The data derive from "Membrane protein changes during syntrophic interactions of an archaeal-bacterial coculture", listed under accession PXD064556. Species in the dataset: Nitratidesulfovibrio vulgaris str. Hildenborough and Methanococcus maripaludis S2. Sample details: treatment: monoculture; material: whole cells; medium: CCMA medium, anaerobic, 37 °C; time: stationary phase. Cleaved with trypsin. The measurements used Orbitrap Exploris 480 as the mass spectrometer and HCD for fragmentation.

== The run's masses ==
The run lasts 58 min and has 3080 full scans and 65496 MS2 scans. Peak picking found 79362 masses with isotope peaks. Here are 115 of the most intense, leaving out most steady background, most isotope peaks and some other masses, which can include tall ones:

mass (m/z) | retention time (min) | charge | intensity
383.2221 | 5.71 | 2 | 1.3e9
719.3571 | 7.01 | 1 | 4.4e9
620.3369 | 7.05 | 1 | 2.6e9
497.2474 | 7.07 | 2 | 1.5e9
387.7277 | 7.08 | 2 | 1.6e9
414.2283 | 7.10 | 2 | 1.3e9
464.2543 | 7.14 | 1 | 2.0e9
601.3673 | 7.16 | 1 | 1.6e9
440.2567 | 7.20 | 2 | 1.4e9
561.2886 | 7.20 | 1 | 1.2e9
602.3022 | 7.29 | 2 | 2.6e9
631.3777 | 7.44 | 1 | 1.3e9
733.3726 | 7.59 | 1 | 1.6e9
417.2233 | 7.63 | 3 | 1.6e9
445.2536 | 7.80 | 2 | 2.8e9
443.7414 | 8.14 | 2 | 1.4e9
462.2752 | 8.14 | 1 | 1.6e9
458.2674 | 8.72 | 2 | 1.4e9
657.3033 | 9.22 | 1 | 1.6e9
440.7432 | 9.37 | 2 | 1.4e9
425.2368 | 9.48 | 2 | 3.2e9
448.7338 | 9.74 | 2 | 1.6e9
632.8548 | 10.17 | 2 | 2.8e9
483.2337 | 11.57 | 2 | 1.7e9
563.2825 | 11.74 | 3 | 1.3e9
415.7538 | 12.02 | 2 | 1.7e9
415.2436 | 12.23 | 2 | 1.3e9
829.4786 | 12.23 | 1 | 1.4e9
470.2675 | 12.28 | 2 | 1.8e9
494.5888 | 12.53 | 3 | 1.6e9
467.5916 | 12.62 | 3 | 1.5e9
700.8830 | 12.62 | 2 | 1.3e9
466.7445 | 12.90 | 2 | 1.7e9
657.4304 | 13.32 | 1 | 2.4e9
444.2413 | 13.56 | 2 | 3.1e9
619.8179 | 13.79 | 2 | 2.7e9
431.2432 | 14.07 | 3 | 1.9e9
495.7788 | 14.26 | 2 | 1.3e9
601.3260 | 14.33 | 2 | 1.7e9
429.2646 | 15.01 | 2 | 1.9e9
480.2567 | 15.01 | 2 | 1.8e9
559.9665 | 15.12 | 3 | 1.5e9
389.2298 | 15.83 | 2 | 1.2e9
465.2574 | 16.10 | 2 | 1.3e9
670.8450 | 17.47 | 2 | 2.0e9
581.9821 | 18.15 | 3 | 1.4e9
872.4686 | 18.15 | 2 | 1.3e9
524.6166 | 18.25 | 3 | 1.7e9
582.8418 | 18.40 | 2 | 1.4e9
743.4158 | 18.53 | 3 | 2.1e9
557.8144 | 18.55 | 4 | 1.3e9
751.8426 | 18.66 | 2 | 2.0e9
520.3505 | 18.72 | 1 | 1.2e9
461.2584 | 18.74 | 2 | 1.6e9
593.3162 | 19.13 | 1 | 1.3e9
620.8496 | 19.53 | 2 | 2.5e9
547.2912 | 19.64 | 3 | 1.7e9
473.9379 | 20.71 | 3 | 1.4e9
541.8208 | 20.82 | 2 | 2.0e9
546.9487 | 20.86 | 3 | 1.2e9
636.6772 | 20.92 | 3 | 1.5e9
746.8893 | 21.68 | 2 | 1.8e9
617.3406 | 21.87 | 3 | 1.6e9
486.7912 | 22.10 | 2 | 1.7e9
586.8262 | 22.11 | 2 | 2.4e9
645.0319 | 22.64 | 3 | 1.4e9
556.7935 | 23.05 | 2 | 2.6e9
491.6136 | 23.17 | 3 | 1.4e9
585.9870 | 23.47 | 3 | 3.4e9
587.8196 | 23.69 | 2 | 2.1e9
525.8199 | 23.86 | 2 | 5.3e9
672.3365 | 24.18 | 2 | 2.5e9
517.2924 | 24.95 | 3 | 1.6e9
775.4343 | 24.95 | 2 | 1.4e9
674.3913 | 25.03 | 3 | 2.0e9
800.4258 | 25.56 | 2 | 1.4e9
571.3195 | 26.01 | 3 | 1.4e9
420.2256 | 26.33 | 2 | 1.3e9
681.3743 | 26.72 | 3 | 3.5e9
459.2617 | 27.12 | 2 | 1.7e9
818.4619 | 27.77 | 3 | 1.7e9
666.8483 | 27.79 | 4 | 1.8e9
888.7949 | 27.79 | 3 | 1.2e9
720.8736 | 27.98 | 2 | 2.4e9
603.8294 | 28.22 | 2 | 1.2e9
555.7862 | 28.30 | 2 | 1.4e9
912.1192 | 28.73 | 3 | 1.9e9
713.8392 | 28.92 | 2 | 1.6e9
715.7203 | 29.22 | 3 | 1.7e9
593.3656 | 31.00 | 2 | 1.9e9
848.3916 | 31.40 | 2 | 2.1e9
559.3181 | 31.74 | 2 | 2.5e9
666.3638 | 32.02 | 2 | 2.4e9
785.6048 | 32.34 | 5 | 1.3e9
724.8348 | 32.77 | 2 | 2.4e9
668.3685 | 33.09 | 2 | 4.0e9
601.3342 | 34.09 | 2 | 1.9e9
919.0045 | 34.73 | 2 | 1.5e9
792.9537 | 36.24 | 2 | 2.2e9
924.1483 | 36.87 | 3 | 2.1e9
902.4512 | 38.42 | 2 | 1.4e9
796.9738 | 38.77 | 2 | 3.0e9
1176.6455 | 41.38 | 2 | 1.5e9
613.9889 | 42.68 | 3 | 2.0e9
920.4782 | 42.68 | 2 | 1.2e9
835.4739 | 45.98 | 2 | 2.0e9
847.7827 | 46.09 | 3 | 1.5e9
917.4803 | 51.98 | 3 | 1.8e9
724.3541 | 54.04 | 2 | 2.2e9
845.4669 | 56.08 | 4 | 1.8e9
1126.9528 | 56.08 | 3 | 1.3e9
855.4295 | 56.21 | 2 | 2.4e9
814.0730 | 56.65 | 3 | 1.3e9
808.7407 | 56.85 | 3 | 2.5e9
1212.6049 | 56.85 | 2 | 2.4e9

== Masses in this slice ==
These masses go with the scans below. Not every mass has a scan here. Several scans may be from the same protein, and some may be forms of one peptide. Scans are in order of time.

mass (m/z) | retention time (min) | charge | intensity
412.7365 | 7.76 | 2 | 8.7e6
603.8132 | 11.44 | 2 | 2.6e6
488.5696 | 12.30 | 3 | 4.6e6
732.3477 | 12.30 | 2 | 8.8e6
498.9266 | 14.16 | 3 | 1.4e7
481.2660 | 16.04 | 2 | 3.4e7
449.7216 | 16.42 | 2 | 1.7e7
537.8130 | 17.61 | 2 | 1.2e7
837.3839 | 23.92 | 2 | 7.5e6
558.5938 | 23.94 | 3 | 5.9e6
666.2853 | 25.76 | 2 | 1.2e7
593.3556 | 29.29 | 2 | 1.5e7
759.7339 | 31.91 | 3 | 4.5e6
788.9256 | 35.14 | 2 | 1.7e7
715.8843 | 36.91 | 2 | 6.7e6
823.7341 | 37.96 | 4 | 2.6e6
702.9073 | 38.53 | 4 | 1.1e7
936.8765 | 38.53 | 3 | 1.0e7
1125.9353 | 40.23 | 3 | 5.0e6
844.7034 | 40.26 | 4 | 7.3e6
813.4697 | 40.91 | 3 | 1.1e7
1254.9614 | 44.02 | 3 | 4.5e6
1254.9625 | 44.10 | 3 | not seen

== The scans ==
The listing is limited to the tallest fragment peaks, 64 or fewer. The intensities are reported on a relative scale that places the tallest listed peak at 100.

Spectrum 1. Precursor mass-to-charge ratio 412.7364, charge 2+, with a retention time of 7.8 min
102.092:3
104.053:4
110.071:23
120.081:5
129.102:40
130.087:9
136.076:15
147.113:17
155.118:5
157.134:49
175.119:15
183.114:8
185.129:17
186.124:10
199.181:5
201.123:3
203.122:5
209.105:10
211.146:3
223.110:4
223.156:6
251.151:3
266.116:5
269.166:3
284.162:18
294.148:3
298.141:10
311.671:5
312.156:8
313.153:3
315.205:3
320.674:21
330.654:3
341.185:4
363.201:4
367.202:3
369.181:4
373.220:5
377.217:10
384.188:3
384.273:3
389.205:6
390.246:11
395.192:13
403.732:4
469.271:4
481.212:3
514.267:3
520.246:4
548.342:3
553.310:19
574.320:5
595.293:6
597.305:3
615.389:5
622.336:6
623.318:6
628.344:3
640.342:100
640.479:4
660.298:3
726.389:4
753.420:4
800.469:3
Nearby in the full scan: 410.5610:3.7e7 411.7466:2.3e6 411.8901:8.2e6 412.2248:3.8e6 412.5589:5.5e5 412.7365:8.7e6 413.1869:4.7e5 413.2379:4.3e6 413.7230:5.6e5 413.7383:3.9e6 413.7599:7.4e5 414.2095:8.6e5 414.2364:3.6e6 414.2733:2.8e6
Ion assignments:
- y1, 175.119
- y3, 390.246
- y4, 553.310
- y5, 640.342
- y5^2, 320.674
- y6, 753.420
- y6^2, 377.217
- b2, 185.129
- y3-NH3, 373.220
- y5-H2O, 622.336
- y5-NH3, 623.318
- y5-H2O^2, 311.671
- a2, 157.134
- parent-H2O^2, 403.732
- internal LS-H2O, 183.114
- internal LS, 201.123
- Imm-Y, 136.076
Possible peptides:
1) ALSYSKR [98%]

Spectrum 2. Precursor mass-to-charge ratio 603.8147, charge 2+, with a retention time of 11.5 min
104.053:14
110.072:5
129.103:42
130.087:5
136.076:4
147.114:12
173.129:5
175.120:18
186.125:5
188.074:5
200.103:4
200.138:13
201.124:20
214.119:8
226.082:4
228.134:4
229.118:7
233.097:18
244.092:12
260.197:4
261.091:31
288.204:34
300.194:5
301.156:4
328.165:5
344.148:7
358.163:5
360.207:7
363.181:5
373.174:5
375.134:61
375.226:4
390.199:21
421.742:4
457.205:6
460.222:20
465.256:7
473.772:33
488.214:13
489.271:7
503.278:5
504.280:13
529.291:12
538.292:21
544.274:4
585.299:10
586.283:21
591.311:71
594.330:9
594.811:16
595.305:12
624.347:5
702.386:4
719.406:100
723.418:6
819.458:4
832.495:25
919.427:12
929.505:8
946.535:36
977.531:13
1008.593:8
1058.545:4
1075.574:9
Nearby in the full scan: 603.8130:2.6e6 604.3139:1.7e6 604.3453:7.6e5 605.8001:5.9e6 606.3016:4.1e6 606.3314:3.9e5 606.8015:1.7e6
Ion assignments:
- y1, 175.120
- y2, 288.204
- y4, 504.280
- y5, 591.311
- y6, 719.406
- y6^2, 360.207
- y7, 832.495
- y8, 946.535
- y8^2, 473.772
- y9, 1075.574
- y9^2, 538.292
- b2, 261.091
- b3, 375.134
- b4, 488.214
- b8, 919.427
- y6-NH3, 702.386
- y8-NH3, 929.505
- y8-NH3^2, 465.256
- y9-NH3, 1058.545
- y9-H2O^2, 529.291
- a2, 233.097
- a4, 460.222
- parent-H2O^2, 594.811
- parent-NH3^2, 595.305
- internal NI-CO, 200.138
- internal EN-H2O, 226.082
- internal NI, 228.134
- internal EN, 244.092
- Imm-M, 104.053
Possible peptides:
1) MENIKSSEIR [99%]

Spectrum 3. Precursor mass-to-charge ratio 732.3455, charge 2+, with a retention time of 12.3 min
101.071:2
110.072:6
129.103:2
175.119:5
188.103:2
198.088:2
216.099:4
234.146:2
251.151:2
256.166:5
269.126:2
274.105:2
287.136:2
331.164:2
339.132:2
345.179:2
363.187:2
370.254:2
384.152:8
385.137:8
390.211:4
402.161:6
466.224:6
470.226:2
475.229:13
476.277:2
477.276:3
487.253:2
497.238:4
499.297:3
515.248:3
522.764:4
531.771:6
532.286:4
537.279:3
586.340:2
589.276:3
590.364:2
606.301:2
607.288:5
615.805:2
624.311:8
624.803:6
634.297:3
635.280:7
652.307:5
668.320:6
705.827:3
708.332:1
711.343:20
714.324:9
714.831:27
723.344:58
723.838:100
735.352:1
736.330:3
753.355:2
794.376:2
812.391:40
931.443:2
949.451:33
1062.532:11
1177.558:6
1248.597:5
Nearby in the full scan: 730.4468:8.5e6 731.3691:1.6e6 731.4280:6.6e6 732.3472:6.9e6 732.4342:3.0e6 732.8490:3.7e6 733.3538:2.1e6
Ion assignments:
- y1, 175.119
- y3, 390.211
- y4, 537.279
- y5, 624.311
- y6, 711.343
- y7, 812.391
- y8, 949.451
- y8^2, 475.229
- y9, 1062.532
- y9^2, 531.771
- y10, 1177.558
- y11, 1248.597
- y11^2, 624.803
- y12^2, 668.320
- b2, 216.099
- b3, 287.136
- b4, 402.161
- b5, 515.248
- b6, 652.307
- b7, 753.355
- y5-H2O, 606.301
- y5-NH3, 607.288
- y7-H2O, 794.376
- y8-H2O, 931.443
- y8-H2O^2, 466.224
- y9-H2O^2, 522.764
- b2-H2O, 198.088
- b3-H2O, 269.126
- b4-H2O, 384.152
- b4-NH3, 385.137
- b5-H2O, 497.238
- b6-H2O, 634.297
- b6-NH3, 635.280
- b7-NH3, 736.330
- a1, 101.071
- a2, 188.103
- a5, 487.253
- parent-H2O^2, 723.344
- parent-NH3^2, 723.838
- internal LH, 251.151
- internal SAD, 274.105
- Imm-H, 110.072
Possible peptides:
1) QSADLHTSSFSQR [90%]

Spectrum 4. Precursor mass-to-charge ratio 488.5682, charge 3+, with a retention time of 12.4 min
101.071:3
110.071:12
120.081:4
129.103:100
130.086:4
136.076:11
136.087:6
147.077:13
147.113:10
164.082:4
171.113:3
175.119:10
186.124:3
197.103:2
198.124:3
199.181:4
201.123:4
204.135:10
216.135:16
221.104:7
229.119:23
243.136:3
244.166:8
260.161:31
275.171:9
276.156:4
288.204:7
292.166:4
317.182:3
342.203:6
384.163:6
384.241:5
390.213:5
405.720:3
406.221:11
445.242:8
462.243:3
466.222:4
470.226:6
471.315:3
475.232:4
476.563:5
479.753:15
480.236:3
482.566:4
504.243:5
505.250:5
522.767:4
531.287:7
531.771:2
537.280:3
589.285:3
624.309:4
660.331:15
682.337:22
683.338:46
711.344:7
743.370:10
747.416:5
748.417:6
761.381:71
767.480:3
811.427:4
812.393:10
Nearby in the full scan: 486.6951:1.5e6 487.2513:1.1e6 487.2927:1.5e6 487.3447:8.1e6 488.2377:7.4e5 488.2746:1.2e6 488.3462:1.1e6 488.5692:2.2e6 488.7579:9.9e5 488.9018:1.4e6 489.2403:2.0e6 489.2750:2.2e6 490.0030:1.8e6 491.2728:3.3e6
The same neutral mass as scan 3, in a different charge state and at about the same time. The peaks in common include that scan's y1, y3, y4, y5, y6, y7, y8^2 and y9^2.
Ion assignments:
- y1, 175.119
- y3, 390.213
- y4, 537.280
- y5, 624.309
- y6, 711.344
- y7, 812.393
- y8^2, 475.232
- y9^2, 531.771
- y10^2, 589.285
- y8-H2O^2, 466.222
- y9-H2O^2, 522.767
- a1, 101.071
- parent-H2O^3, 482.566
- Imm-H, 110.071
- Imm-F, 120.081
Possible peptides:
1) QSADLHTSSFSQR [90%]

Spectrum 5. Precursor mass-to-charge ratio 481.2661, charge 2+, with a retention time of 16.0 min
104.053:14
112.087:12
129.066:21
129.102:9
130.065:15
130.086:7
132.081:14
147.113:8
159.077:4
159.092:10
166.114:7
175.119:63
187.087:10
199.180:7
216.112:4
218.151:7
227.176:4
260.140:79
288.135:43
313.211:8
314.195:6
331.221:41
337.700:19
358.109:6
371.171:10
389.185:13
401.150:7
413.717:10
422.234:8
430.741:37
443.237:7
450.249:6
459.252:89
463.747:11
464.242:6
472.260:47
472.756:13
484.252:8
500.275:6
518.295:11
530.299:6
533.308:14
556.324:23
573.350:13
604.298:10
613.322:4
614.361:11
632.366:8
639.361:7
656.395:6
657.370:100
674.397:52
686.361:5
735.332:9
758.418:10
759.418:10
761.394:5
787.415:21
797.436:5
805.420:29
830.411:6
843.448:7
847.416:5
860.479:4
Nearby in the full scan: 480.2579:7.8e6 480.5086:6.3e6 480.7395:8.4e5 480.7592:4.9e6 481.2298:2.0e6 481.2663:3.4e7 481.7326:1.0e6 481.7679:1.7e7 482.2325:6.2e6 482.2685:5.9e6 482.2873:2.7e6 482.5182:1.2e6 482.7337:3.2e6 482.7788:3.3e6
Ion assignments:
- y1, 175.119
- y2, 331.221
- y4, 573.350
- y5, 674.397
- y5^2, 337.700
- y6, 860.479
- y6^2, 430.741
- b2, 288.135
- b3, 389.185
- b6, 787.415
- y2-H2O, 313.211
- y2-NH3, 314.195
- y3-NH3, 443.237
- y4-NH3, 556.324
- y5-NH3, 657.370
- y6-NH3, 843.448
- y6-NH3^2, 422.234
- b3-H2O, 371.171
- b4-H2O, 484.252
- a2, 260.140
- a6, 759.418
- parent-H2O^2, 472.260
- parent-NH3^2, 472.756
- Imm-R-NH3, 112.087
- Imm-W, 159.092
Possible peptides:
1) TWTLERR [98%]

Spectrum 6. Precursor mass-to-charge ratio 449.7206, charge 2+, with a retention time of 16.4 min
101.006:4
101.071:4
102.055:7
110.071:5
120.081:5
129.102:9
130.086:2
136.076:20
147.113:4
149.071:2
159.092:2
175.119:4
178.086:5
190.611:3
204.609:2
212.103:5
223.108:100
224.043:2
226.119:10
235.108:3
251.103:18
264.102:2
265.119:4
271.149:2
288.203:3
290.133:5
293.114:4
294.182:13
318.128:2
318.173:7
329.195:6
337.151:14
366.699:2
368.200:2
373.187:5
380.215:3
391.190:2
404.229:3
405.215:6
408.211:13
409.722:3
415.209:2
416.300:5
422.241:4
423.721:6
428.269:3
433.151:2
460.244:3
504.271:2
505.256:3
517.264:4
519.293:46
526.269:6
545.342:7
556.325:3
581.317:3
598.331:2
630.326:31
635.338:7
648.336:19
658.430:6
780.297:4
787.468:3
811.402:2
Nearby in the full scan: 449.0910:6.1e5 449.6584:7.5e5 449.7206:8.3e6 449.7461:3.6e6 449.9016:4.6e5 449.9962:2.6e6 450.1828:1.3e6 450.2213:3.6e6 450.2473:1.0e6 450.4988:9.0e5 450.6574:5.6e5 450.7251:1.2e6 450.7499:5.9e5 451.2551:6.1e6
Ion assignments:
- y1, 147.113
- y2, 294.182
- y3, 422.241
- y4, 519.293
- y5, 648.336
- y6, 811.402
- b2, 251.103
- y1-H2O, 129.102
- y1-NH3, 130.086
- y3-H2O, 404.229
- y3-NH3, 405.215
- y5-H2O, 630.326
- a2, 223.108
- internal PQ, 226.119
- internal YE-CO, 265.119
- internal YE, 293.114
- internal PQF, 373.187
- Imm-Q, 101.071
- Imm-E, 102.055
- Imm-F, 120.081
- Imm-Y, 136.076
Possible peptides:
1) SYEPQFK [99%]
Probably mixed in: RNHLNPNYELEKLR [z=4] - y1 175.119, b2 271.149, y2 288.203, b3 408.211, y3 416.300, y4 545.342, b5 635.338, y5 658.430, y6 787.468

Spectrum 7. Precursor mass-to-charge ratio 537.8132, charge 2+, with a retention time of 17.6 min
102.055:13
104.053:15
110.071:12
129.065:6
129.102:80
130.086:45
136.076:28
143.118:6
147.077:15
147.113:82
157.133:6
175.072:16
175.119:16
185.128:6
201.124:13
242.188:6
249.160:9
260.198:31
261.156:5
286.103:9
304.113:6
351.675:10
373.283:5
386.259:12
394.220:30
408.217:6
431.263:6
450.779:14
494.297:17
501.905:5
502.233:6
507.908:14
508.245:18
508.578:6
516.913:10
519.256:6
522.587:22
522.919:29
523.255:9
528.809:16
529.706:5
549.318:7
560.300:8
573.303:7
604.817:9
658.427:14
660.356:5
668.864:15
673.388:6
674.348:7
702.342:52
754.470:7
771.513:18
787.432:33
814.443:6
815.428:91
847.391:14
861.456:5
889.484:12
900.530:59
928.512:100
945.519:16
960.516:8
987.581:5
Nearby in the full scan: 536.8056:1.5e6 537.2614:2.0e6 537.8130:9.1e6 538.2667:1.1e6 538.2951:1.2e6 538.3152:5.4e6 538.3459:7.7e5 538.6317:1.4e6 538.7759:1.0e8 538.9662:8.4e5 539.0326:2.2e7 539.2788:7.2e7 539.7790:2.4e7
Ion assignments:
- y1, 147.113
- y2, 260.198
- y3, 373.283
- y5, 658.427
- y6, 771.513
- y6^2, 386.259
- y7^2, 450.779
- y8, 987.581
- y8^2, 494.297
- b2, 175.072
- b3, 304.113
- b5, 573.303
- b6, 702.342
- b6^2, 351.675
- b7, 815.428
- b7^2, 408.217
- b8, 928.512
- y1-H2O, 129.102
- y1-NH3, 130.086
- y2-H2O, 242.188
- b3-H2O, 286.103
- a2, 147.077
- a6, 674.348
- a7, 787.432
- parent-H2O^2, 528.809
- Imm-E, 102.055
Possible peptides:
1) SSEIREILK [99%]

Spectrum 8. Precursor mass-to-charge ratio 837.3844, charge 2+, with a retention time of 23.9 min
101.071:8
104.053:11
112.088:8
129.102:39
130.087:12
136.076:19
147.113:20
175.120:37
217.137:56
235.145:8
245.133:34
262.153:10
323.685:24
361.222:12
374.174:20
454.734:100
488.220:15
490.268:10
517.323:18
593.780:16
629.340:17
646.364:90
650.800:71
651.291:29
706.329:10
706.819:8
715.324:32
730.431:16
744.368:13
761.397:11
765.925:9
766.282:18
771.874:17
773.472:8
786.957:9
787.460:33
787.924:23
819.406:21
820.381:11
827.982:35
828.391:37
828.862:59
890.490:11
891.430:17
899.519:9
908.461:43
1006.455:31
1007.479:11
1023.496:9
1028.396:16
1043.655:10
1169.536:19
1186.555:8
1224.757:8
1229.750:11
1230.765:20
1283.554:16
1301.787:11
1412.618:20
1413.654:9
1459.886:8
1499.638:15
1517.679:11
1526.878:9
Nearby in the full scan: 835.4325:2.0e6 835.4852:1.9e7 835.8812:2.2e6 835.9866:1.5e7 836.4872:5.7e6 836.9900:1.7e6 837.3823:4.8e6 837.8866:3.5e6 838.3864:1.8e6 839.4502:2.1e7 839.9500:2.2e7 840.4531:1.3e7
Ion assignments:
- y1, 175.120
- y2, 262.153
- y3, 361.222
- y4, 517.323
- y5, 646.364
- y6, 761.397
- y7, 908.461
- y7^2, 454.734
- y8, 1023.496
- y9, 1186.555
- y9^2, 593.780
- y10^2, 650.800
- y11^2, 715.324
- y12^2, 771.874
- b2, 245.133
- b3, 374.174
- b4, 488.220
- b5, 651.291
- b8, 1028.396
- b11, 1412.618
- b11^2, 706.819
- b12, 1499.638
- y5-NH3, 629.340
- y6-NH3, 744.368
- y7-NH3, 891.430
- y8-NH3, 1006.455
- y9-NH3, 1169.536
- y10-NH3, 1283.554
- y11-H2O^2, 706.329
- a2, 217.137
- parent-H2O^2, 828.391
- parent-NH3^2, 828.862
- Imm-M, 104.053
- Imm-R-NH3, 112.088
- Imm-Y, 136.076
Possible peptides:
1) MLENYDFDERVSR [99%]

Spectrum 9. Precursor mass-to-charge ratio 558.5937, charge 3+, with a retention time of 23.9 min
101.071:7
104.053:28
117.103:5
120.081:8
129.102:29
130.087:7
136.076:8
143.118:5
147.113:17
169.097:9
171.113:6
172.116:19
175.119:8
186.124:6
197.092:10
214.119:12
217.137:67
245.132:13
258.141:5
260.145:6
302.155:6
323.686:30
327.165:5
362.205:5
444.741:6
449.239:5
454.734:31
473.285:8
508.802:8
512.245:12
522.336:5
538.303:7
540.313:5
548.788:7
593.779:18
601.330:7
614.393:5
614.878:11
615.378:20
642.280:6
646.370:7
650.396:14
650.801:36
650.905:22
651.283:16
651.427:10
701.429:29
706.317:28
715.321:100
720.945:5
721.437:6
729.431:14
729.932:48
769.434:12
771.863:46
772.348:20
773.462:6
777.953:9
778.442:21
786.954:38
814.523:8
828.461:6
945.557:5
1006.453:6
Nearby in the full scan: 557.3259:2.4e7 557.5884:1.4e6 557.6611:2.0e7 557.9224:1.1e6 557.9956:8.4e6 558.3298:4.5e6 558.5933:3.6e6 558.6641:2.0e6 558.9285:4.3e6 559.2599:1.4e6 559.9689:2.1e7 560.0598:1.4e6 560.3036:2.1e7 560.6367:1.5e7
The same neutral mass as scan 8, at another charge and at about the same time. Shared peaks include that scan's b5, y1, y5, y7^2, y9^2, y10^2, y11^2 and y12^2.
Ion assignments:
- y1, 175.119
- y5, 646.370
- y5^2, 323.686
- y7^2, 454.734
- y8^2, 512.245
- y9^2, 593.779
- y10^2, 650.801
- y11^2, 715.321
- y12^2, 771.863
- b2, 245.132
- b5, 651.283
- y8-NH3, 1006.453
- y11-H2O^2, 706.317
- a2, 217.137
- Imm-M, 104.053
- Imm-F, 120.081
- Imm-Y, 136.076
Possible peptides:
1) MLENYDFDERVSR [99%]

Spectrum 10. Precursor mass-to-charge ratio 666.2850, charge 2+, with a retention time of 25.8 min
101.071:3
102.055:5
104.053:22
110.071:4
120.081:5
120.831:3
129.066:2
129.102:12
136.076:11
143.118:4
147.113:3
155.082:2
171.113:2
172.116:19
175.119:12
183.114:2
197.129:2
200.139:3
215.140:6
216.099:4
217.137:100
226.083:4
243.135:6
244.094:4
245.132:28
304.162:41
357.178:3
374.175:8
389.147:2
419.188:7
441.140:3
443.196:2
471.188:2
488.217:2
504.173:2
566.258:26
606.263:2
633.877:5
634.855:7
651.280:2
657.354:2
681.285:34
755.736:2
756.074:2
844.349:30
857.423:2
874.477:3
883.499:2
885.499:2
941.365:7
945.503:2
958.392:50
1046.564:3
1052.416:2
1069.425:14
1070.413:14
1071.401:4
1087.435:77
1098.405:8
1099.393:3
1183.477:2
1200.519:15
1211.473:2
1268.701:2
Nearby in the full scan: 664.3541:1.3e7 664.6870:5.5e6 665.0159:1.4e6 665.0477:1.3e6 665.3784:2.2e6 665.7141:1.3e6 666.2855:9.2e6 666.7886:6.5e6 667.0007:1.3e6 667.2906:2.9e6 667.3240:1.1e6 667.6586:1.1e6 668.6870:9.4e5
Against scan 8, the neutral mass is about 342.20 Da lighter. Shared peaks include that scan's b2, b3, b4, b5 and y1. Moved by the same mass: scan 8's y5 to 304.162 (y2 here), y6 to 419.188 (y3 here), y7 to 566.258 (y4 here), y8 to 681.285 (y5 here), y9 to 844.349 (y6 here).
Ion assignments:
- y1, 175.119
- y2, 304.162
- y3, 419.188
- y4, 566.258
- y5, 681.285
- y6, 844.349
- y7, 958.392
- y8, 1087.435
- y9, 1200.519
- b2, 245.132
- b3, 374.175
- b4, 488.217
- b5, 651.280
- y7-NH3, 941.365
- y8-H2O, 1069.425
- y8-NH3, 1070.413
- b4-NH3, 471.188
- a2, 217.137
- internal LE-CO, 215.140
- internal EN-CO, 216.099
- internal EN-H2O, 226.083
- internal LE, 243.135
- internal EN, 244.094
- internal LEN, 357.178
- Imm-E, 102.055
- Imm-M, 104.053
- Imm-F, 120.081
- Imm-Y, 136.076
Possible peptides:
1) MLENYDFDER [99%]

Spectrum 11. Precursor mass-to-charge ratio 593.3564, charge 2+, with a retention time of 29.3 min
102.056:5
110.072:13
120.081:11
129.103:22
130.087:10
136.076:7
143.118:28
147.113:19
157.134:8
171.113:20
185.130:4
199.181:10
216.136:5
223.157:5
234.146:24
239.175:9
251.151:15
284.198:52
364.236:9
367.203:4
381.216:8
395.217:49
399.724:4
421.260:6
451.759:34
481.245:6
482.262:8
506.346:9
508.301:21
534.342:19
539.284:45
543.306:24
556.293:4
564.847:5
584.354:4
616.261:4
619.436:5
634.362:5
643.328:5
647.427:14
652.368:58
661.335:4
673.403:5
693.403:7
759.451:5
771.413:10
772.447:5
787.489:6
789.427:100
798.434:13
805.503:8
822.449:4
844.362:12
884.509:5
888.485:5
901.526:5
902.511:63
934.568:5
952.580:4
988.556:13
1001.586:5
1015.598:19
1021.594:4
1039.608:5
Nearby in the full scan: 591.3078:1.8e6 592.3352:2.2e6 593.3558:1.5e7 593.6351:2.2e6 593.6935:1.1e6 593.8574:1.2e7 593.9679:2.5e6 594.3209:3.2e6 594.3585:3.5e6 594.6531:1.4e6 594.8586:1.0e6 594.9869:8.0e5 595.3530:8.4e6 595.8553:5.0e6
Ion assignments:
- y1, 147.113
- y2, 234.146
- y3, 381.216
- y4, 482.262
- y5, 539.284
- y6, 652.368
- y7, 789.427
- y7^2, 395.217
- y8, 902.511
- y8^2, 451.759
- y9, 1015.598
- y9^2, 508.301
- y10^2, 564.847
- b2, 171.113
- b3, 284.198
- b5, 534.342
- b6, 647.427
- b8, 805.503
- b10, 1039.608
- y1-H2O, 129.103
- y1-NH3, 130.087
- y2-H2O, 216.136
- y6-H2O, 634.362
- y7-H2O, 771.413
- y8-H2O, 884.509
- b8-H2O, 787.489
- b10-H2O, 1021.594
- a2, 143.118
- a5, 506.346
- parent-H2O^2, 584.354
- internal IH-CO, 223.157
- internal IH, 251.151
- internal IIH, 364.236
- internal IHLG, 421.260
- Imm-H, 110.072
- Imm-F, 120.081
Possible peptides:
1) GLIIHLGTFSK [50%]
2) GIIIHLGTFSK [50%]

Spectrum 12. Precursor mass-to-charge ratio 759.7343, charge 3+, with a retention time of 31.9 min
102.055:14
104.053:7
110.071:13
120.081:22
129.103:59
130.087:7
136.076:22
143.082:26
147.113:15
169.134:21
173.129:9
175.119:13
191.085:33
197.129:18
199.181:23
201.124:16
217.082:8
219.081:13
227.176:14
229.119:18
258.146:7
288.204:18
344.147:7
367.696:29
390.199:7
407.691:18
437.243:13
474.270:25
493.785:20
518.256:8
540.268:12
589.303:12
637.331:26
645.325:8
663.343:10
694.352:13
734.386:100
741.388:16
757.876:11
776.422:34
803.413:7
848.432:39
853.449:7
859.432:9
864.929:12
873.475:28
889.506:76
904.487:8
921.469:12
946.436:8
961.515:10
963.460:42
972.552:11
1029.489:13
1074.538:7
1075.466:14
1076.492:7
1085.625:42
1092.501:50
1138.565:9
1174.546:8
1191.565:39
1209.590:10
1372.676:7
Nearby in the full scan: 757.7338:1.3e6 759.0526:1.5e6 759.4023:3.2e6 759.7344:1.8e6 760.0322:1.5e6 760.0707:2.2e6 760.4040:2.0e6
Ion assignments:
- y1, 175.119
- y2, 288.204
- y4, 474.270
- y5, 637.331
- y6, 734.386
- y6^2, 367.696
- y7, 848.432
- y8, 963.460
- y9, 1092.501
- y10, 1191.565
- y12^2, 694.352
- b2, 227.176
- b6, 776.422
- b7, 889.506
- b8^2, 493.785
- b9, 1085.625
- y8-NH3, 946.436
- y9-NH3, 1075.466
- y10-NH3, 1174.546
- b16-H2O^2, 921.469
- a2, 199.181
- internal PV-CO, 169.134
- internal PV, 197.129
- internal VE-CO, 201.124
- internal VE, 229.119
- internal EK, 258.146
- internal VED, 344.147
- internal PVVED, 540.268
- Imm-E, 102.055
- Imm-Y, 136.076
Possible peptides:
1) IIEKYEIPVVEDNPYGELR picked at isotope +1 [99%]

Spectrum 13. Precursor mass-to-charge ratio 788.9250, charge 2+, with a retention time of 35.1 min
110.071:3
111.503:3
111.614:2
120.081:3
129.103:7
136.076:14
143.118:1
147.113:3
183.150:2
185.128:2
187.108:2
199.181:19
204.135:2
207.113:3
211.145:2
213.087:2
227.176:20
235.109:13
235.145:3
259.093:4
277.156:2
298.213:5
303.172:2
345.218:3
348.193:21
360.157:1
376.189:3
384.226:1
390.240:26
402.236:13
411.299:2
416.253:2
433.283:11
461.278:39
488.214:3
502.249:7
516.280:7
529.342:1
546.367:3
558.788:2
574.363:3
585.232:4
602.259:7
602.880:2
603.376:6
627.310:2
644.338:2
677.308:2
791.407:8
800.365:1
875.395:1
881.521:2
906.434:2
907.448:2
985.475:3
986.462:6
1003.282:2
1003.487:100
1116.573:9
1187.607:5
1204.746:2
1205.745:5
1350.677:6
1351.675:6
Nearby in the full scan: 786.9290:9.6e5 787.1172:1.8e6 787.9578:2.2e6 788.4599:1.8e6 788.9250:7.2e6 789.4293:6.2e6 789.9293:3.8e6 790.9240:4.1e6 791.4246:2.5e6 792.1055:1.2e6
Ion assignments:
- y1, 147.113
- y2, 204.135
- y4, 402.236
- y5, 516.280
- y6, 644.338
- y7, 791.407
- y8, 906.434
- y9, 1003.487
- y9^2, 502.249
- y10, 1116.573
- y10^2, 558.788
- y11, 1187.607
- y12, 1350.677
- b2, 227.176
- b3, 390.240
- b4, 461.278
- b5, 574.363
- y1-H2O, 129.103
- y2-NH3, 187.108
- y4-H2O, 384.226
- y6-NH3, 627.310
- y9-H2O, 985.475
- y9-NH3, 986.462
- a2, 199.181
- a4, 433.283
- a5, 546.367
- internal IP-CO, 183.150
- internal AI, 185.128
- internal YA-CO, 207.113
- internal IP, 211.145
- internal PD, 213.087
- internal YA, 235.109
- internal IY, 277.156
- internal IYA, 348.193
- internal PDF, 360.157
- internal PDFQ, 488.214
- internal PDFQN, 602.259
- Imm-F, 120.081
- Imm-Y, 136.076
- y12 13C, 1351.675
Possible peptides:
1) LIYAIPDFQNPTGK [99%]

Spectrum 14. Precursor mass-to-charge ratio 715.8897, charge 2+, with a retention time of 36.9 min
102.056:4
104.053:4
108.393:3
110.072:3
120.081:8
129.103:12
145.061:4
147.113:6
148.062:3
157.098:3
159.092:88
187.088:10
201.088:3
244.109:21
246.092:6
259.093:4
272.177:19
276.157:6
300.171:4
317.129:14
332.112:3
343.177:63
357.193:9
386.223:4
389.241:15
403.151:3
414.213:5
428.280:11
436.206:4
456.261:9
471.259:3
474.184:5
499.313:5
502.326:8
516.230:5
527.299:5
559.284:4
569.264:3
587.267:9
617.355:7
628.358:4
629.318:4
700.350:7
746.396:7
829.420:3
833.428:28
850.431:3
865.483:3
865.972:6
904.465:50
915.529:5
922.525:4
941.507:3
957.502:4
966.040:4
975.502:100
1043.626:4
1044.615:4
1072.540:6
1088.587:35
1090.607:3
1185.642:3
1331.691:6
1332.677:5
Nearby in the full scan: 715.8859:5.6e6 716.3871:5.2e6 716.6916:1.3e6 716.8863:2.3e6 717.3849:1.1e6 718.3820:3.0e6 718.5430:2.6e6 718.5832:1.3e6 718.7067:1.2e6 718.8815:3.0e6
Ion assignments:
- y1, 147.113
- y2, 276.157
- y3, 389.241
- y4, 502.326
- y5, 617.355
- y6, 746.396
- y7, 833.428
- y8, 904.465
- y9, 975.502
- y10, 1088.587
- y12, 1331.691
- b2, 157.098
- b3, 343.177
- b4, 456.261
- b5, 527.299
- y11-NH3^2, 629.318
- a2, 129.103
- internal GW, 244.109
- internal WI-CO, 272.177
- internal WI, 300.171
- internal SED, 332.112
- internal GWI, 357.193
- internal ASED, 403.151
- Imm-E, 102.056
- Imm-W, 159.092
Possible peptides:
1) VGWIAASEDILEK [90%]

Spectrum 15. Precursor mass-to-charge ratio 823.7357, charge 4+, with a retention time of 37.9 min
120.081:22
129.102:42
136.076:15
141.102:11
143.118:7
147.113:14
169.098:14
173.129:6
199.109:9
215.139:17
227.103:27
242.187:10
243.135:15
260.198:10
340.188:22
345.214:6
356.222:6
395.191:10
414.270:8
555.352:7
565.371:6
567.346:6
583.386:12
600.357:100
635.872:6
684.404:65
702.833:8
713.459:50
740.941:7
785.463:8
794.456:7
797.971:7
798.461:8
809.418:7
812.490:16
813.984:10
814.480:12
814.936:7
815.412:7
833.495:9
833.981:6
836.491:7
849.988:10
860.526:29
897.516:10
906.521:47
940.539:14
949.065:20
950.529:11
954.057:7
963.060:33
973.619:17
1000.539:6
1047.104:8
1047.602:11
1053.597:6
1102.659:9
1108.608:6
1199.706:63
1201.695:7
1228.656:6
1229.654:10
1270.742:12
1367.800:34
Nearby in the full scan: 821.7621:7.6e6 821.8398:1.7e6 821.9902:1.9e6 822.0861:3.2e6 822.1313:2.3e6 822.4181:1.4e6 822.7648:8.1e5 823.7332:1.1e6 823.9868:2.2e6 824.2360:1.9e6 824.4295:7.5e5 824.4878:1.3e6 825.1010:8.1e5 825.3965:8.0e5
Ion assignments:
- y1, 147.113
- y2, 260.198
- y6, 713.459
- y7, 860.526
- y8, 973.619
- y9, 1102.659
- y10, 1199.706
- y10^2, 600.357
- y11, 1270.742
- y11^2, 635.872
- y12, 1367.800
- y12^2, 684.404
- y13^2, 740.941
- y15^2, 797.971
- y16^2, 833.495
- y18^2, 950.529
- b2, 243.135
- b3, 356.222
- b5, 583.386
- b7, 812.490
- b14^2, 813.984
- b17^2, 906.521
- b18^2, 963.060
- b20^2, 1047.104
- y1-H2O, 129.102
- y2-H2O, 242.187
- b5-H2O, 565.371
- b17-H2O^2, 897.516
- b18-H2O^2, 954.057
- a2, 215.139
- internal PA-CO, 141.102
- internal PA, 169.098
- internal PE-CO, 199.109
- internal PE, 227.103
- internal PEI, 340.188
- Imm-F, 120.081
- b14^2 13C, 814.480
- b20^2 13C, 1047.602
Possible peptides:
1) EILKVTQKPEIISFAGGLPAPELFPVKEIK [99%]

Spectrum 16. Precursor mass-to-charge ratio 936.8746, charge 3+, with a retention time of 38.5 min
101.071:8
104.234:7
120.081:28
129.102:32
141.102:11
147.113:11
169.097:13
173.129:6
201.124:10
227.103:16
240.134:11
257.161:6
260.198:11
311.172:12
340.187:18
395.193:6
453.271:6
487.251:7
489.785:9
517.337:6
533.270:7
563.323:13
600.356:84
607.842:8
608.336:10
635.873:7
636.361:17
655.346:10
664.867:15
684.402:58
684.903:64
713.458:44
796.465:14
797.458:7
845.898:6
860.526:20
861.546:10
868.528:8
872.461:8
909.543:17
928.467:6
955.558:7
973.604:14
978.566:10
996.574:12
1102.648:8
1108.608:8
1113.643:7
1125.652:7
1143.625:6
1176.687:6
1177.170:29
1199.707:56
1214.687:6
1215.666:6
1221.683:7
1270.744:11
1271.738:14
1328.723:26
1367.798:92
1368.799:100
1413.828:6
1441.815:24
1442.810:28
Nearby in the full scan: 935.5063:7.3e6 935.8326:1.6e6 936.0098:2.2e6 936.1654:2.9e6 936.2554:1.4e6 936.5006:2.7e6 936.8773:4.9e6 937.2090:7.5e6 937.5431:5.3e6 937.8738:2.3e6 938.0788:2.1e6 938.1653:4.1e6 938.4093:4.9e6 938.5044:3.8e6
Relative to scan 15, the neutral mass is about 483.31 Da lighter. Shared peaks include scan 15's y8, y9, y10, y10^2, y11, y11^2, y12 and y12^2. Moved by the same mass, divided by the ion's charge: that scan's b17^2 to 664.867 (b13^2 here).
Ion assignments:
- y1, 147.113
- y2, 260.198
- y4, 517.337
- y6, 713.458
- y7, 860.526
- y8, 973.604
- y9, 1102.648
- y10, 1199.707
- y10^2, 600.356
- y11, 1270.744
- y11^2, 635.873
- y12, 1367.798
- y12^2, 684.402
- b2, 201.124
- b7, 796.465
- b8, 909.543
- b9, 996.574
- b11, 1214.687
- b11^2, 607.842
- b12^2, 636.361
- b13, 1328.723
- b13^2, 664.867
- b14, 1441.815
- y1-H2O, 129.102
- b3-H2O, 311.172
- b9-H2O, 978.566
- b9-H2O^2, 489.785
- b10-H2O^2, 563.323
- a2, 173.129
- internal PA-CO, 141.102
- internal PA, 169.097
- internal PE, 227.103
- internal QK, 257.161
- internal PEI, 340.187
- internal PAPE, 395.193
- internal PEII, 453.271
- internal PAPELF, 655.346
- Imm-Q, 101.071
- Imm-F, 120.081
- y12^2 13C, 684.903
- y11 13C, 1271.738
- y12 13C, 1368.799
- b14 13C, 1442.810
Possible peptides:
1) VTQKPEIISFAGGLPAPELFPVKEIK [99%]

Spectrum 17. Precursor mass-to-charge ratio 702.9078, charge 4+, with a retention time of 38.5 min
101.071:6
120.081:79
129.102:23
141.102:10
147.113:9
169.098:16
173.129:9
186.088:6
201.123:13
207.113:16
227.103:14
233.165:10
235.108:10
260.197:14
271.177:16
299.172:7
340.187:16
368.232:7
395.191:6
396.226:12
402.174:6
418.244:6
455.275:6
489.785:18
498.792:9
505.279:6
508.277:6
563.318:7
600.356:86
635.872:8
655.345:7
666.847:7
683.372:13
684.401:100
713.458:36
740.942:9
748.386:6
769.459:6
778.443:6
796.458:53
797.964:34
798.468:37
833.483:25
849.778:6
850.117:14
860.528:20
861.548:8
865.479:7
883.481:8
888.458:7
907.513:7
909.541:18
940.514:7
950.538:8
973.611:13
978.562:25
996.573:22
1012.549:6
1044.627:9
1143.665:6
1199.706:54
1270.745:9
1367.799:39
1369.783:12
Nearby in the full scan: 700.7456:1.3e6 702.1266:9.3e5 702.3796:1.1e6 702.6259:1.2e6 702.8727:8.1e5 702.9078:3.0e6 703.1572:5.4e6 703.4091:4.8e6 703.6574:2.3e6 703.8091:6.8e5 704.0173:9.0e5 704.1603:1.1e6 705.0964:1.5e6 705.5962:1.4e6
Same neutral mass as scan 16, at another charge and at about the same time. The peaks in common include scan 16's y7, y8, y10, y10^2, y11, y11^2, y12 and y12^2.
Ion assignments:
- y1, 147.113
- y2, 260.197
- y6, 713.458
- y7, 860.528
- y8, 973.611
- y10, 1199.706
- y10^2, 600.356
- y11, 1270.745
- y11^2, 635.872
- y12, 1367.799
- y12^2, 684.401
- y13^2, 740.942
- y14^2, 769.459
- y15^2, 797.964
- y16^2, 833.483
- y18^2, 950.538
- b2, 201.123
- b6, 683.372
- b7, 796.458
- b8, 909.541
- b8^2, 455.275
- b9, 996.573
- b9^2, 498.792
- y1-H2O, 129.102
- b7-H2O, 778.443
- b9-H2O, 978.562
- b9-H2O^2, 489.785
- b10-H2O^2, 563.318
- a2, 173.129
- internal PA-CO, 141.102
- internal PA, 169.098
- internal AGG, 186.088
- internal SF-CO, 207.113
- internal PE, 227.103
- internal SF, 235.108
- internal AGGL, 299.172
- internal PEI, 340.187
- internal PAPE, 395.191
- internal PAPEL, 508.277
- internal PAPELF, 655.345
- Imm-Q, 101.071
- Imm-F, 120.081
- y15^2 13C, 798.468
Possible peptides:
1) VTQKPEIISFAGGLPAPELFPVKEIK [99%]

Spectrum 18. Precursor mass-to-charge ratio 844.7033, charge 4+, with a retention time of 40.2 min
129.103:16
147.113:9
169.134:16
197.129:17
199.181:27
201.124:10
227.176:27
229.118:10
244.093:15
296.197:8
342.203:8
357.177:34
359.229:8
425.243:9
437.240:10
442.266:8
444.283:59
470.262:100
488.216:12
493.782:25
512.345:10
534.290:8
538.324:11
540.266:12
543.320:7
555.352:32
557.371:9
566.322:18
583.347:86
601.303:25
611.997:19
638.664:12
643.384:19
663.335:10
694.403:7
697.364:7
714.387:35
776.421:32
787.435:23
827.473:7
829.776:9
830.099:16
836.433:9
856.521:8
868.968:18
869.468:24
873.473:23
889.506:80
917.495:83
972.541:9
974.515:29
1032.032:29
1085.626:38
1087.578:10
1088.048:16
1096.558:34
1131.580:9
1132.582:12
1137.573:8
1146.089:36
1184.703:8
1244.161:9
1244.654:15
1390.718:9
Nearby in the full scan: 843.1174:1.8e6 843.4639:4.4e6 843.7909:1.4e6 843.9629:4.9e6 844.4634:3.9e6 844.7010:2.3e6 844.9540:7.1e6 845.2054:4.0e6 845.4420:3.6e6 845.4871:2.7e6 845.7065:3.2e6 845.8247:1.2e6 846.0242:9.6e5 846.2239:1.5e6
Ion assignments:
- y1, 147.113
- y4, 444.283
- y5, 557.371
- y8, 856.521
- y12^2, 694.403
- y14^2, 787.435
- y15^2, 868.968
- y16^2, 917.495
- y16^3, 611.997
- y17^2, 974.515
- y18^2, 1032.032
- y19^2, 1096.558
- y20^2, 1146.089
- y22^2, 1244.161
- y22^3, 829.776
- b2, 227.176
- b6, 776.421
- b7, 889.506
- b8^2, 493.782
- b9, 1085.626
- b9^2, 543.320
- b10, 1184.703
- y1-H2O, 129.103
- y19-NH3^2, 1088.048
- y20-NH3^2, 1137.573
- a2, 199.181
- internal PV-CO, 169.134
- internal PV, 197.129
- internal SL, 201.124
- internal VE, 229.118
- internal PVV, 296.197
- internal PVVE, 425.243
- internal PVVED, 540.266
- y15^2 13C, 869.468
- y22^2 13C, 1244.654
Possible peptides:
1) IIEKYEIPVVEDNPYGELRFDGEILPSLK [99%]

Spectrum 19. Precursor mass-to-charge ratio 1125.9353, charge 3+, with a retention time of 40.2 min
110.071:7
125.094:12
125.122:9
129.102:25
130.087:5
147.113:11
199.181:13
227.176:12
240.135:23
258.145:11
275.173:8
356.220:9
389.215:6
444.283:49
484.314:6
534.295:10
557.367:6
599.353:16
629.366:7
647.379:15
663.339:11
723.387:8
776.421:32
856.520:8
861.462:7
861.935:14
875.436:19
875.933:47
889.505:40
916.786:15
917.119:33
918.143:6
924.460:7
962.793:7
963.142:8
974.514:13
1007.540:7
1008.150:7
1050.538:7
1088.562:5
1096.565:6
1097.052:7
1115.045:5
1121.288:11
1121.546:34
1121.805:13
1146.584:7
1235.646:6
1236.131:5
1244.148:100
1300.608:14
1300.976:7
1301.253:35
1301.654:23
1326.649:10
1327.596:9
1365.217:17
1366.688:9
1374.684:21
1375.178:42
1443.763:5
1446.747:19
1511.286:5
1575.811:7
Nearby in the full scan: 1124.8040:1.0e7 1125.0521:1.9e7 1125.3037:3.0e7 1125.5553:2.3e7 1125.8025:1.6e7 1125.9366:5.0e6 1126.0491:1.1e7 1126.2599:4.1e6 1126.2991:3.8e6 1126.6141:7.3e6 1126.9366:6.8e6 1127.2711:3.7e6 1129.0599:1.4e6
Same neutral mass as scan 18, in a different charge state and at about the same time. Recurring here: scan 18's b6, b7, y1, y4, y5, y8, y17^2 and y22^2.
Ion assignments:
- y1, 147.113
- y4, 444.283
- y5, 557.367
- y8, 856.520
- y17^2, 974.514
- y22^2, 1244.148
- y24^2, 1365.217
- y25^2, 1446.747
- y27^3, 1050.538
- b2, 227.176
- b3, 356.220
- b4, 484.314
- b5, 647.379
- b6, 776.421
- b7, 889.505
- y1-H2O, 129.102
- y1-NH3, 130.087
- y22-NH3^2, 1235.646
- b5-H2O, 629.366
- a2, 199.181
- internal IEKY, 534.295
Possible peptides:
1) IIEKYEIPVVEDNPYGELRFDGEILPSLK [90%]

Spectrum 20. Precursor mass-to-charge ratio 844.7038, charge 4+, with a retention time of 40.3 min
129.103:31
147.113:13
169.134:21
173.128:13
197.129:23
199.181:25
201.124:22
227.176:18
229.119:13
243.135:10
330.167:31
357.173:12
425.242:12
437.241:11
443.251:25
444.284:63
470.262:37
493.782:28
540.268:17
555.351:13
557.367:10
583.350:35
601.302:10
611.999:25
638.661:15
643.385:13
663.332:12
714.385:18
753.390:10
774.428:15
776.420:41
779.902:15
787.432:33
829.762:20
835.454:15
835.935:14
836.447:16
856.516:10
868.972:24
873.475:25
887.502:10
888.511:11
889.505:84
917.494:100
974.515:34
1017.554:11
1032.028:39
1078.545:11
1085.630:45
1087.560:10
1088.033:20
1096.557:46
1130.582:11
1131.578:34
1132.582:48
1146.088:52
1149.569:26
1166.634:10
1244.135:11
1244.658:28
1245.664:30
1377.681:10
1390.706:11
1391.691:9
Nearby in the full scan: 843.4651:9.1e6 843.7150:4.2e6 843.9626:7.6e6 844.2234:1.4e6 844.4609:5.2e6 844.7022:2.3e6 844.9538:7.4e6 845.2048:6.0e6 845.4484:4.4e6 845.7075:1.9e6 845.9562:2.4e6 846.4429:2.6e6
Same precursor as scan 18 and at about the same time. Recurring here: that scan's y16^2, y16^3, y17^2, y18^2, y19^2, y20^2, y22^2 and y22^3.
Ion assignments:
- y1, 147.113
- y4, 444.284
- y5, 557.367
- y8, 856.516
- y14^2, 787.432
- y15^2, 868.972
- y16^2, 917.494
- y16^3, 611.999
- y17^2, 974.515
- y18^2, 1032.028
- y19^2, 1096.557
- y20^2, 1146.088
- y22^2, 1244.135
- y22^3, 829.762
- b2, 227.176
- b6, 776.420
- b7, 889.505
- b8^2, 493.782
- b9, 1085.630
- b19^3, 753.390
- y1-H2O, 129.103
- y19-NH3^2, 1088.033
- a2, 199.181
- internal PV-CO, 169.134
- internal SL-CO, 173.128
- internal PV, 197.129
- internal SL, 201.124
- internal VE, 229.119
- internal IE, 243.135
- internal PVVE, 425.242
- internal PVVED, 540.268
Possible peptides:
1) IIEKYEIPVVEDNPYGELRFDGEILPSLK [99%]

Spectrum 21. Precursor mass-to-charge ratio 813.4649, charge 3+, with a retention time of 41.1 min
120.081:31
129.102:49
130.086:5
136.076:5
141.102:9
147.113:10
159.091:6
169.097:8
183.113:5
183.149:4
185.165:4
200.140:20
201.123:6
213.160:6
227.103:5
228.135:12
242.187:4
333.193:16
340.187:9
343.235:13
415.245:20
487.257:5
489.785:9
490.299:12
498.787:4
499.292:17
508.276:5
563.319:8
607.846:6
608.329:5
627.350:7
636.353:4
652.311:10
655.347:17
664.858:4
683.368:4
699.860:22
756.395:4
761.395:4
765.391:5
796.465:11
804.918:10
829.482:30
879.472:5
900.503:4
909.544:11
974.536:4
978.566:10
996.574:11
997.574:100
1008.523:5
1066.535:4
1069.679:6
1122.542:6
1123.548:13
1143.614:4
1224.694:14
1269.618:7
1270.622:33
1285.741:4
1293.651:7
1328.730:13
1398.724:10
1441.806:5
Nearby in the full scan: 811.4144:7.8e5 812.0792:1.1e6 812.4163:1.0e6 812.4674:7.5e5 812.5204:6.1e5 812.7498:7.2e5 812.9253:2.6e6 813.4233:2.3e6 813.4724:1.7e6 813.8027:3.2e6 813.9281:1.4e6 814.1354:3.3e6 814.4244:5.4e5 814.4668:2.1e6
Relative to scan 16, the neutral mass is about 370.23 Da lighter. Shared peaks include scan 16's b8, b9, b11^2, b12^2, b13, b13^2, b14 and y1. Shifted by that mass, divided by the ion's charge: that scan's y6 to 343.235 (y3 here), y7 to 490.299 (y4 here), y10 to 829.482 (y7 here), y10^2 to 415.245 (y7^2 here), y11 to 900.503 (y8 here).
Ion assignments:
- y1, 147.113
- y3, 343.235
- y4, 490.299
- y7, 829.482
- y7^2, 415.245
- y8, 900.503
- y9, 997.574
- y9^2, 499.292
- y12, 1224.694
- b2, 201.123
- b6, 683.368
- b7, 796.465
- b8, 909.544
- b9, 996.574
- b9^2, 498.787
- b11^2, 607.846
- b12^2, 636.353
- b13, 1328.730
- b13^2, 664.858
- b14, 1441.806
- y1-H2O, 129.102
- y1-NH3, 130.086
- b2-H2O, 183.113
- b9-H2O, 978.566
- b9-H2O^2, 489.785
- b10-H2O^2, 563.319
- b12-H2O^2, 627.350
- internal PA-CO, 141.102
- internal PA, 169.097
- internal PE, 227.103
- internal PEI, 340.187
- internal PELF, 487.257
- internal PAPEL, 508.276
- internal PAPELF, 655.347
- Imm-F, 120.081
Possible peptides:
1) VTQKPEIISFAGGLPAPELFPVK [99%]
Probably mixed in: NLKFDELIGFDWK [z=2] - b2 228.135, y2 333.193, y5 652.311, y6 765.391, y9 1122.542, y10 1269.618

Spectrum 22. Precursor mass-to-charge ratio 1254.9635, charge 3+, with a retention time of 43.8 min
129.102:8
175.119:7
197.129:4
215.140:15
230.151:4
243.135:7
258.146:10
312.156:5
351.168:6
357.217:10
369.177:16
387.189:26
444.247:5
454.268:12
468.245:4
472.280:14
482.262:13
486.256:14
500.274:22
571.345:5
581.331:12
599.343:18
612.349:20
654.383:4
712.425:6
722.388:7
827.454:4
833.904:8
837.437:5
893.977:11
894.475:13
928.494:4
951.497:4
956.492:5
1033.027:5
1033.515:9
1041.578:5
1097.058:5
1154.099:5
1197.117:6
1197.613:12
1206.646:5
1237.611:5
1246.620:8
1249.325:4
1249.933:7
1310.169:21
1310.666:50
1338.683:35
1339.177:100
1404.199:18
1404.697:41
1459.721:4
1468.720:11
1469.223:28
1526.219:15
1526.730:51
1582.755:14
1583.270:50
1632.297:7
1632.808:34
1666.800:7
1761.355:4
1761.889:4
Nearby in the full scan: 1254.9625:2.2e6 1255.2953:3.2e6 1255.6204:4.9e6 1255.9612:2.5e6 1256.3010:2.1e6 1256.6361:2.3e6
Ion assignments:
- y1, 175.119
- y10^2, 612.349
- y12^2, 722.388
- y14^2, 837.437
- y15^2, 893.977
- y16^2, 951.497
- y17^2, 1033.027
- y18^2, 1097.058
- y20^2, 1197.117
- y22^2, 1310.169
- y23^2, 1338.683
- y24^2, 1404.199
- y25^2, 1468.720
- y26^2, 1526.219
- y27^2, 1582.755
- y28^2, 1632.297
- b2, 243.135
- b4, 387.189
- b5, 500.274
- b6, 599.343
- b7, 712.425
- b8, 827.454
- b9, 956.492
- y10-NH3, 1206.646
- y25-H2O^2, 1459.721
- b3-H2O, 312.156
- b4-H2O, 369.177
- b5-H2O, 482.262
- b6-H2O, 581.331
- a2, 215.140
- a5, 472.280
- a6, 571.345
- internal ISG, 258.146
- internal SGIV, 357.217
- y15^2 13C, 894.475
- y20^2 13C, 1197.613
- y22^2 13C, 1310.666
- y23^2 13C, 1339.177
- y24^2 13C, 1404.697
- y25^2 13C, 1469.223
- y26^2 13C, 1526.730
Possible peptides:
1) EISGIVLDEMGPESLQYDITEGYPPLRQQISER [50%]
2) EISGLVLDEMGPESLQYDITEGYPPLRQQISER [50%]

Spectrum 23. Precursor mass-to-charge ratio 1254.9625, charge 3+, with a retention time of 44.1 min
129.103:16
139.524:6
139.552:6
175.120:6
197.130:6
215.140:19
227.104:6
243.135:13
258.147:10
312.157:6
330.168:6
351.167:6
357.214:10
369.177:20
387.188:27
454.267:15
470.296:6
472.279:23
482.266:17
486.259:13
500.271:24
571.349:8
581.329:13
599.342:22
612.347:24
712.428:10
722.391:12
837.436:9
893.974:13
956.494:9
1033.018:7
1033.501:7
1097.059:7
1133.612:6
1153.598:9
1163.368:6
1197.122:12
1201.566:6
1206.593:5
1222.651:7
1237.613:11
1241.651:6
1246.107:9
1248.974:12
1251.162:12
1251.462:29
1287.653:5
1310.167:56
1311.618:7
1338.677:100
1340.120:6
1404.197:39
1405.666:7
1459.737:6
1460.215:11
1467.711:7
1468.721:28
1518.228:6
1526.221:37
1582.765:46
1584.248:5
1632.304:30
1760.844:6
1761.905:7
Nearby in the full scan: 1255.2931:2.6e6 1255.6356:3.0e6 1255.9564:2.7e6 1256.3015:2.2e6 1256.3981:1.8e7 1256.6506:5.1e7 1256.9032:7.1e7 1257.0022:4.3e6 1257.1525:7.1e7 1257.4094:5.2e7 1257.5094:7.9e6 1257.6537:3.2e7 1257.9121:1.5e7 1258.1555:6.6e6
Ion assignments:
- y1, 175.120
- y10^2, 612.347
- y12^2, 722.391
- y14^2, 837.436
- y15^2, 893.974
- y17^2, 1033.018
- y18^2, 1097.059
- y19^2, 1153.598
- y20^2, 1197.122
- y22^2, 1310.167
- y23^2, 1338.677
- y24^2, 1404.197
- y25^2, 1468.721
- y26^2, 1526.221
- y27^2, 1582.765
- y28^2, 1632.304
- y31^2, 1760.844
- b2, 243.135
- b3, 330.168
- b4, 387.188
- b5, 500.271
- b6, 599.342
- b7, 712.428
- b9, 956.494
- y4-H2O, 486.259
- y25-NH3^2, 1460.215
- b3-H2O, 312.157
- b4-H2O, 369.177
- b5-H2O, 482.266
- b6-H2O, 581.329
- a2, 215.140
- a5, 472.279
- a6, 571.349
- parent-H2O^3, 1248.974
- internal PE, 227.104
- internal ISG, 258.147
- internal SGIV, 357.214
Possible peptides:
1) EISGIVLDEMGPESLQYDITEGYPPLRQQISER [50%]
2) EISGLVLDEMGPESLQYDITEGYPPLRQQISER [50%]

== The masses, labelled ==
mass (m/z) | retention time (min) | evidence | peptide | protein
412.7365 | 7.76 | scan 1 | ALSYSKR | Aminotransferase (Subgroup I) (Q6M122)
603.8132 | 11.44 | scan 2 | MENIKSSEIR | Aminotransferase (Subgroup I) (Q6M122)
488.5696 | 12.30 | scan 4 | QSADLHTSSFSQR | Aminotransferase (Subgroup I) (Q6M122)
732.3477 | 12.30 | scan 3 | QSADLHTSSFSQR | Aminotransferase (Subgroup I) (Q6M122)
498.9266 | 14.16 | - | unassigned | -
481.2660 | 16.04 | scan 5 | TWTLERR | Aminotransferase (Subgroup I) (Q6M122)
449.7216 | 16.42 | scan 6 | SYEPQFK | Aminotransferase (Subgroup I) (Q6M122)
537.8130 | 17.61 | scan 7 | SSEIREILK | Aminotransferase (Subgroup I) (Q6M122)
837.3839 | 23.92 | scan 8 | MLENYDFDERVSR | Aminotransferase (Subgroup I) (Q6M122)
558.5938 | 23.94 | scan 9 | MLENYDFDERVSR | Aminotransferase (Subgroup I) (Q6M122)
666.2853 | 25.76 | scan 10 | MLENYDFDER | Aminotransferase (Subgroup I) (Q6M122)
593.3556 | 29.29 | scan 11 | GLIIHLGTFSK (I or L uncertain) | Aminotransferase (Subgroup I) (Q6M122)
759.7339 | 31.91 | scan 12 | IIEKYEIPVVEDNPYGELR picked at isotope +1 | Aminotransferase (Subgroup I) (Q6M122)
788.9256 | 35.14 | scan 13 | LIYAIPDFQNPTGK | Aminotransferase (Subgroup I) (Q6M122)
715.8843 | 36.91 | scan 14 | VGWIAASEDILEK | Aminotransferase (Subgroup I) (Q6M122)
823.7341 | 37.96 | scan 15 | EILKVTQKPEIISFAGGLPAPELFPVKEIK | Aminotransferase (Subgroup I) (Q6M122)
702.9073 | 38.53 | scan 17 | VTQKPEIISFAGGLPAPELFPVKEIK | Aminotransferase (Subgroup I) (Q6M122)
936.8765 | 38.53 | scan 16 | VTQKPEIISFAGGLPAPELFPVKEIK | Aminotransferase (Subgroup I) (Q6M122)
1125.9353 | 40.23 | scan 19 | IIEKYEIPVVEDNPYGELRFDGEILPSLK | Aminotransferase (Subgroup I) (Q6M122)
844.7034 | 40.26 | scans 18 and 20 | IIEKYEIPVVEDNPYGELRFDGEILPSLK | Aminotransferase (Subgroup I) (Q6M122)
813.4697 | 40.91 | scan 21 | VTQKPEIISFAGGLPAPELFPVK | Aminotransferase (Subgroup I) (Q6M122)
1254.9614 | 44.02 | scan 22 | EISGIVLDEMGPESLQYDITEGYPPLRQQISER (I or L uncertain) | Aminotransferase (Subgroup I) (Q6M122)
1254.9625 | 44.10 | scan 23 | EISGIVLDEMGPESLQYDITEGYPPLRQQISER (I or L uncertain) | Aminotransferase (Subgroup I) (Q6M122)

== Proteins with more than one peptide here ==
- Scans 1, 2, 3, 4, 5, 6, 7, 8, 9, 10, 11, 12, 13, 14, 15, 16, 17, 18, 19, 20, 21, 22 and 23: 17 peptides of Aminotransferase (Subgroup I) (MMP0096, Q6M122). These scans cover residues 2-81, 135-141, 167-187, 193-221, 227-237, 245-257, 263-275 and 280-292 of its 395 residues.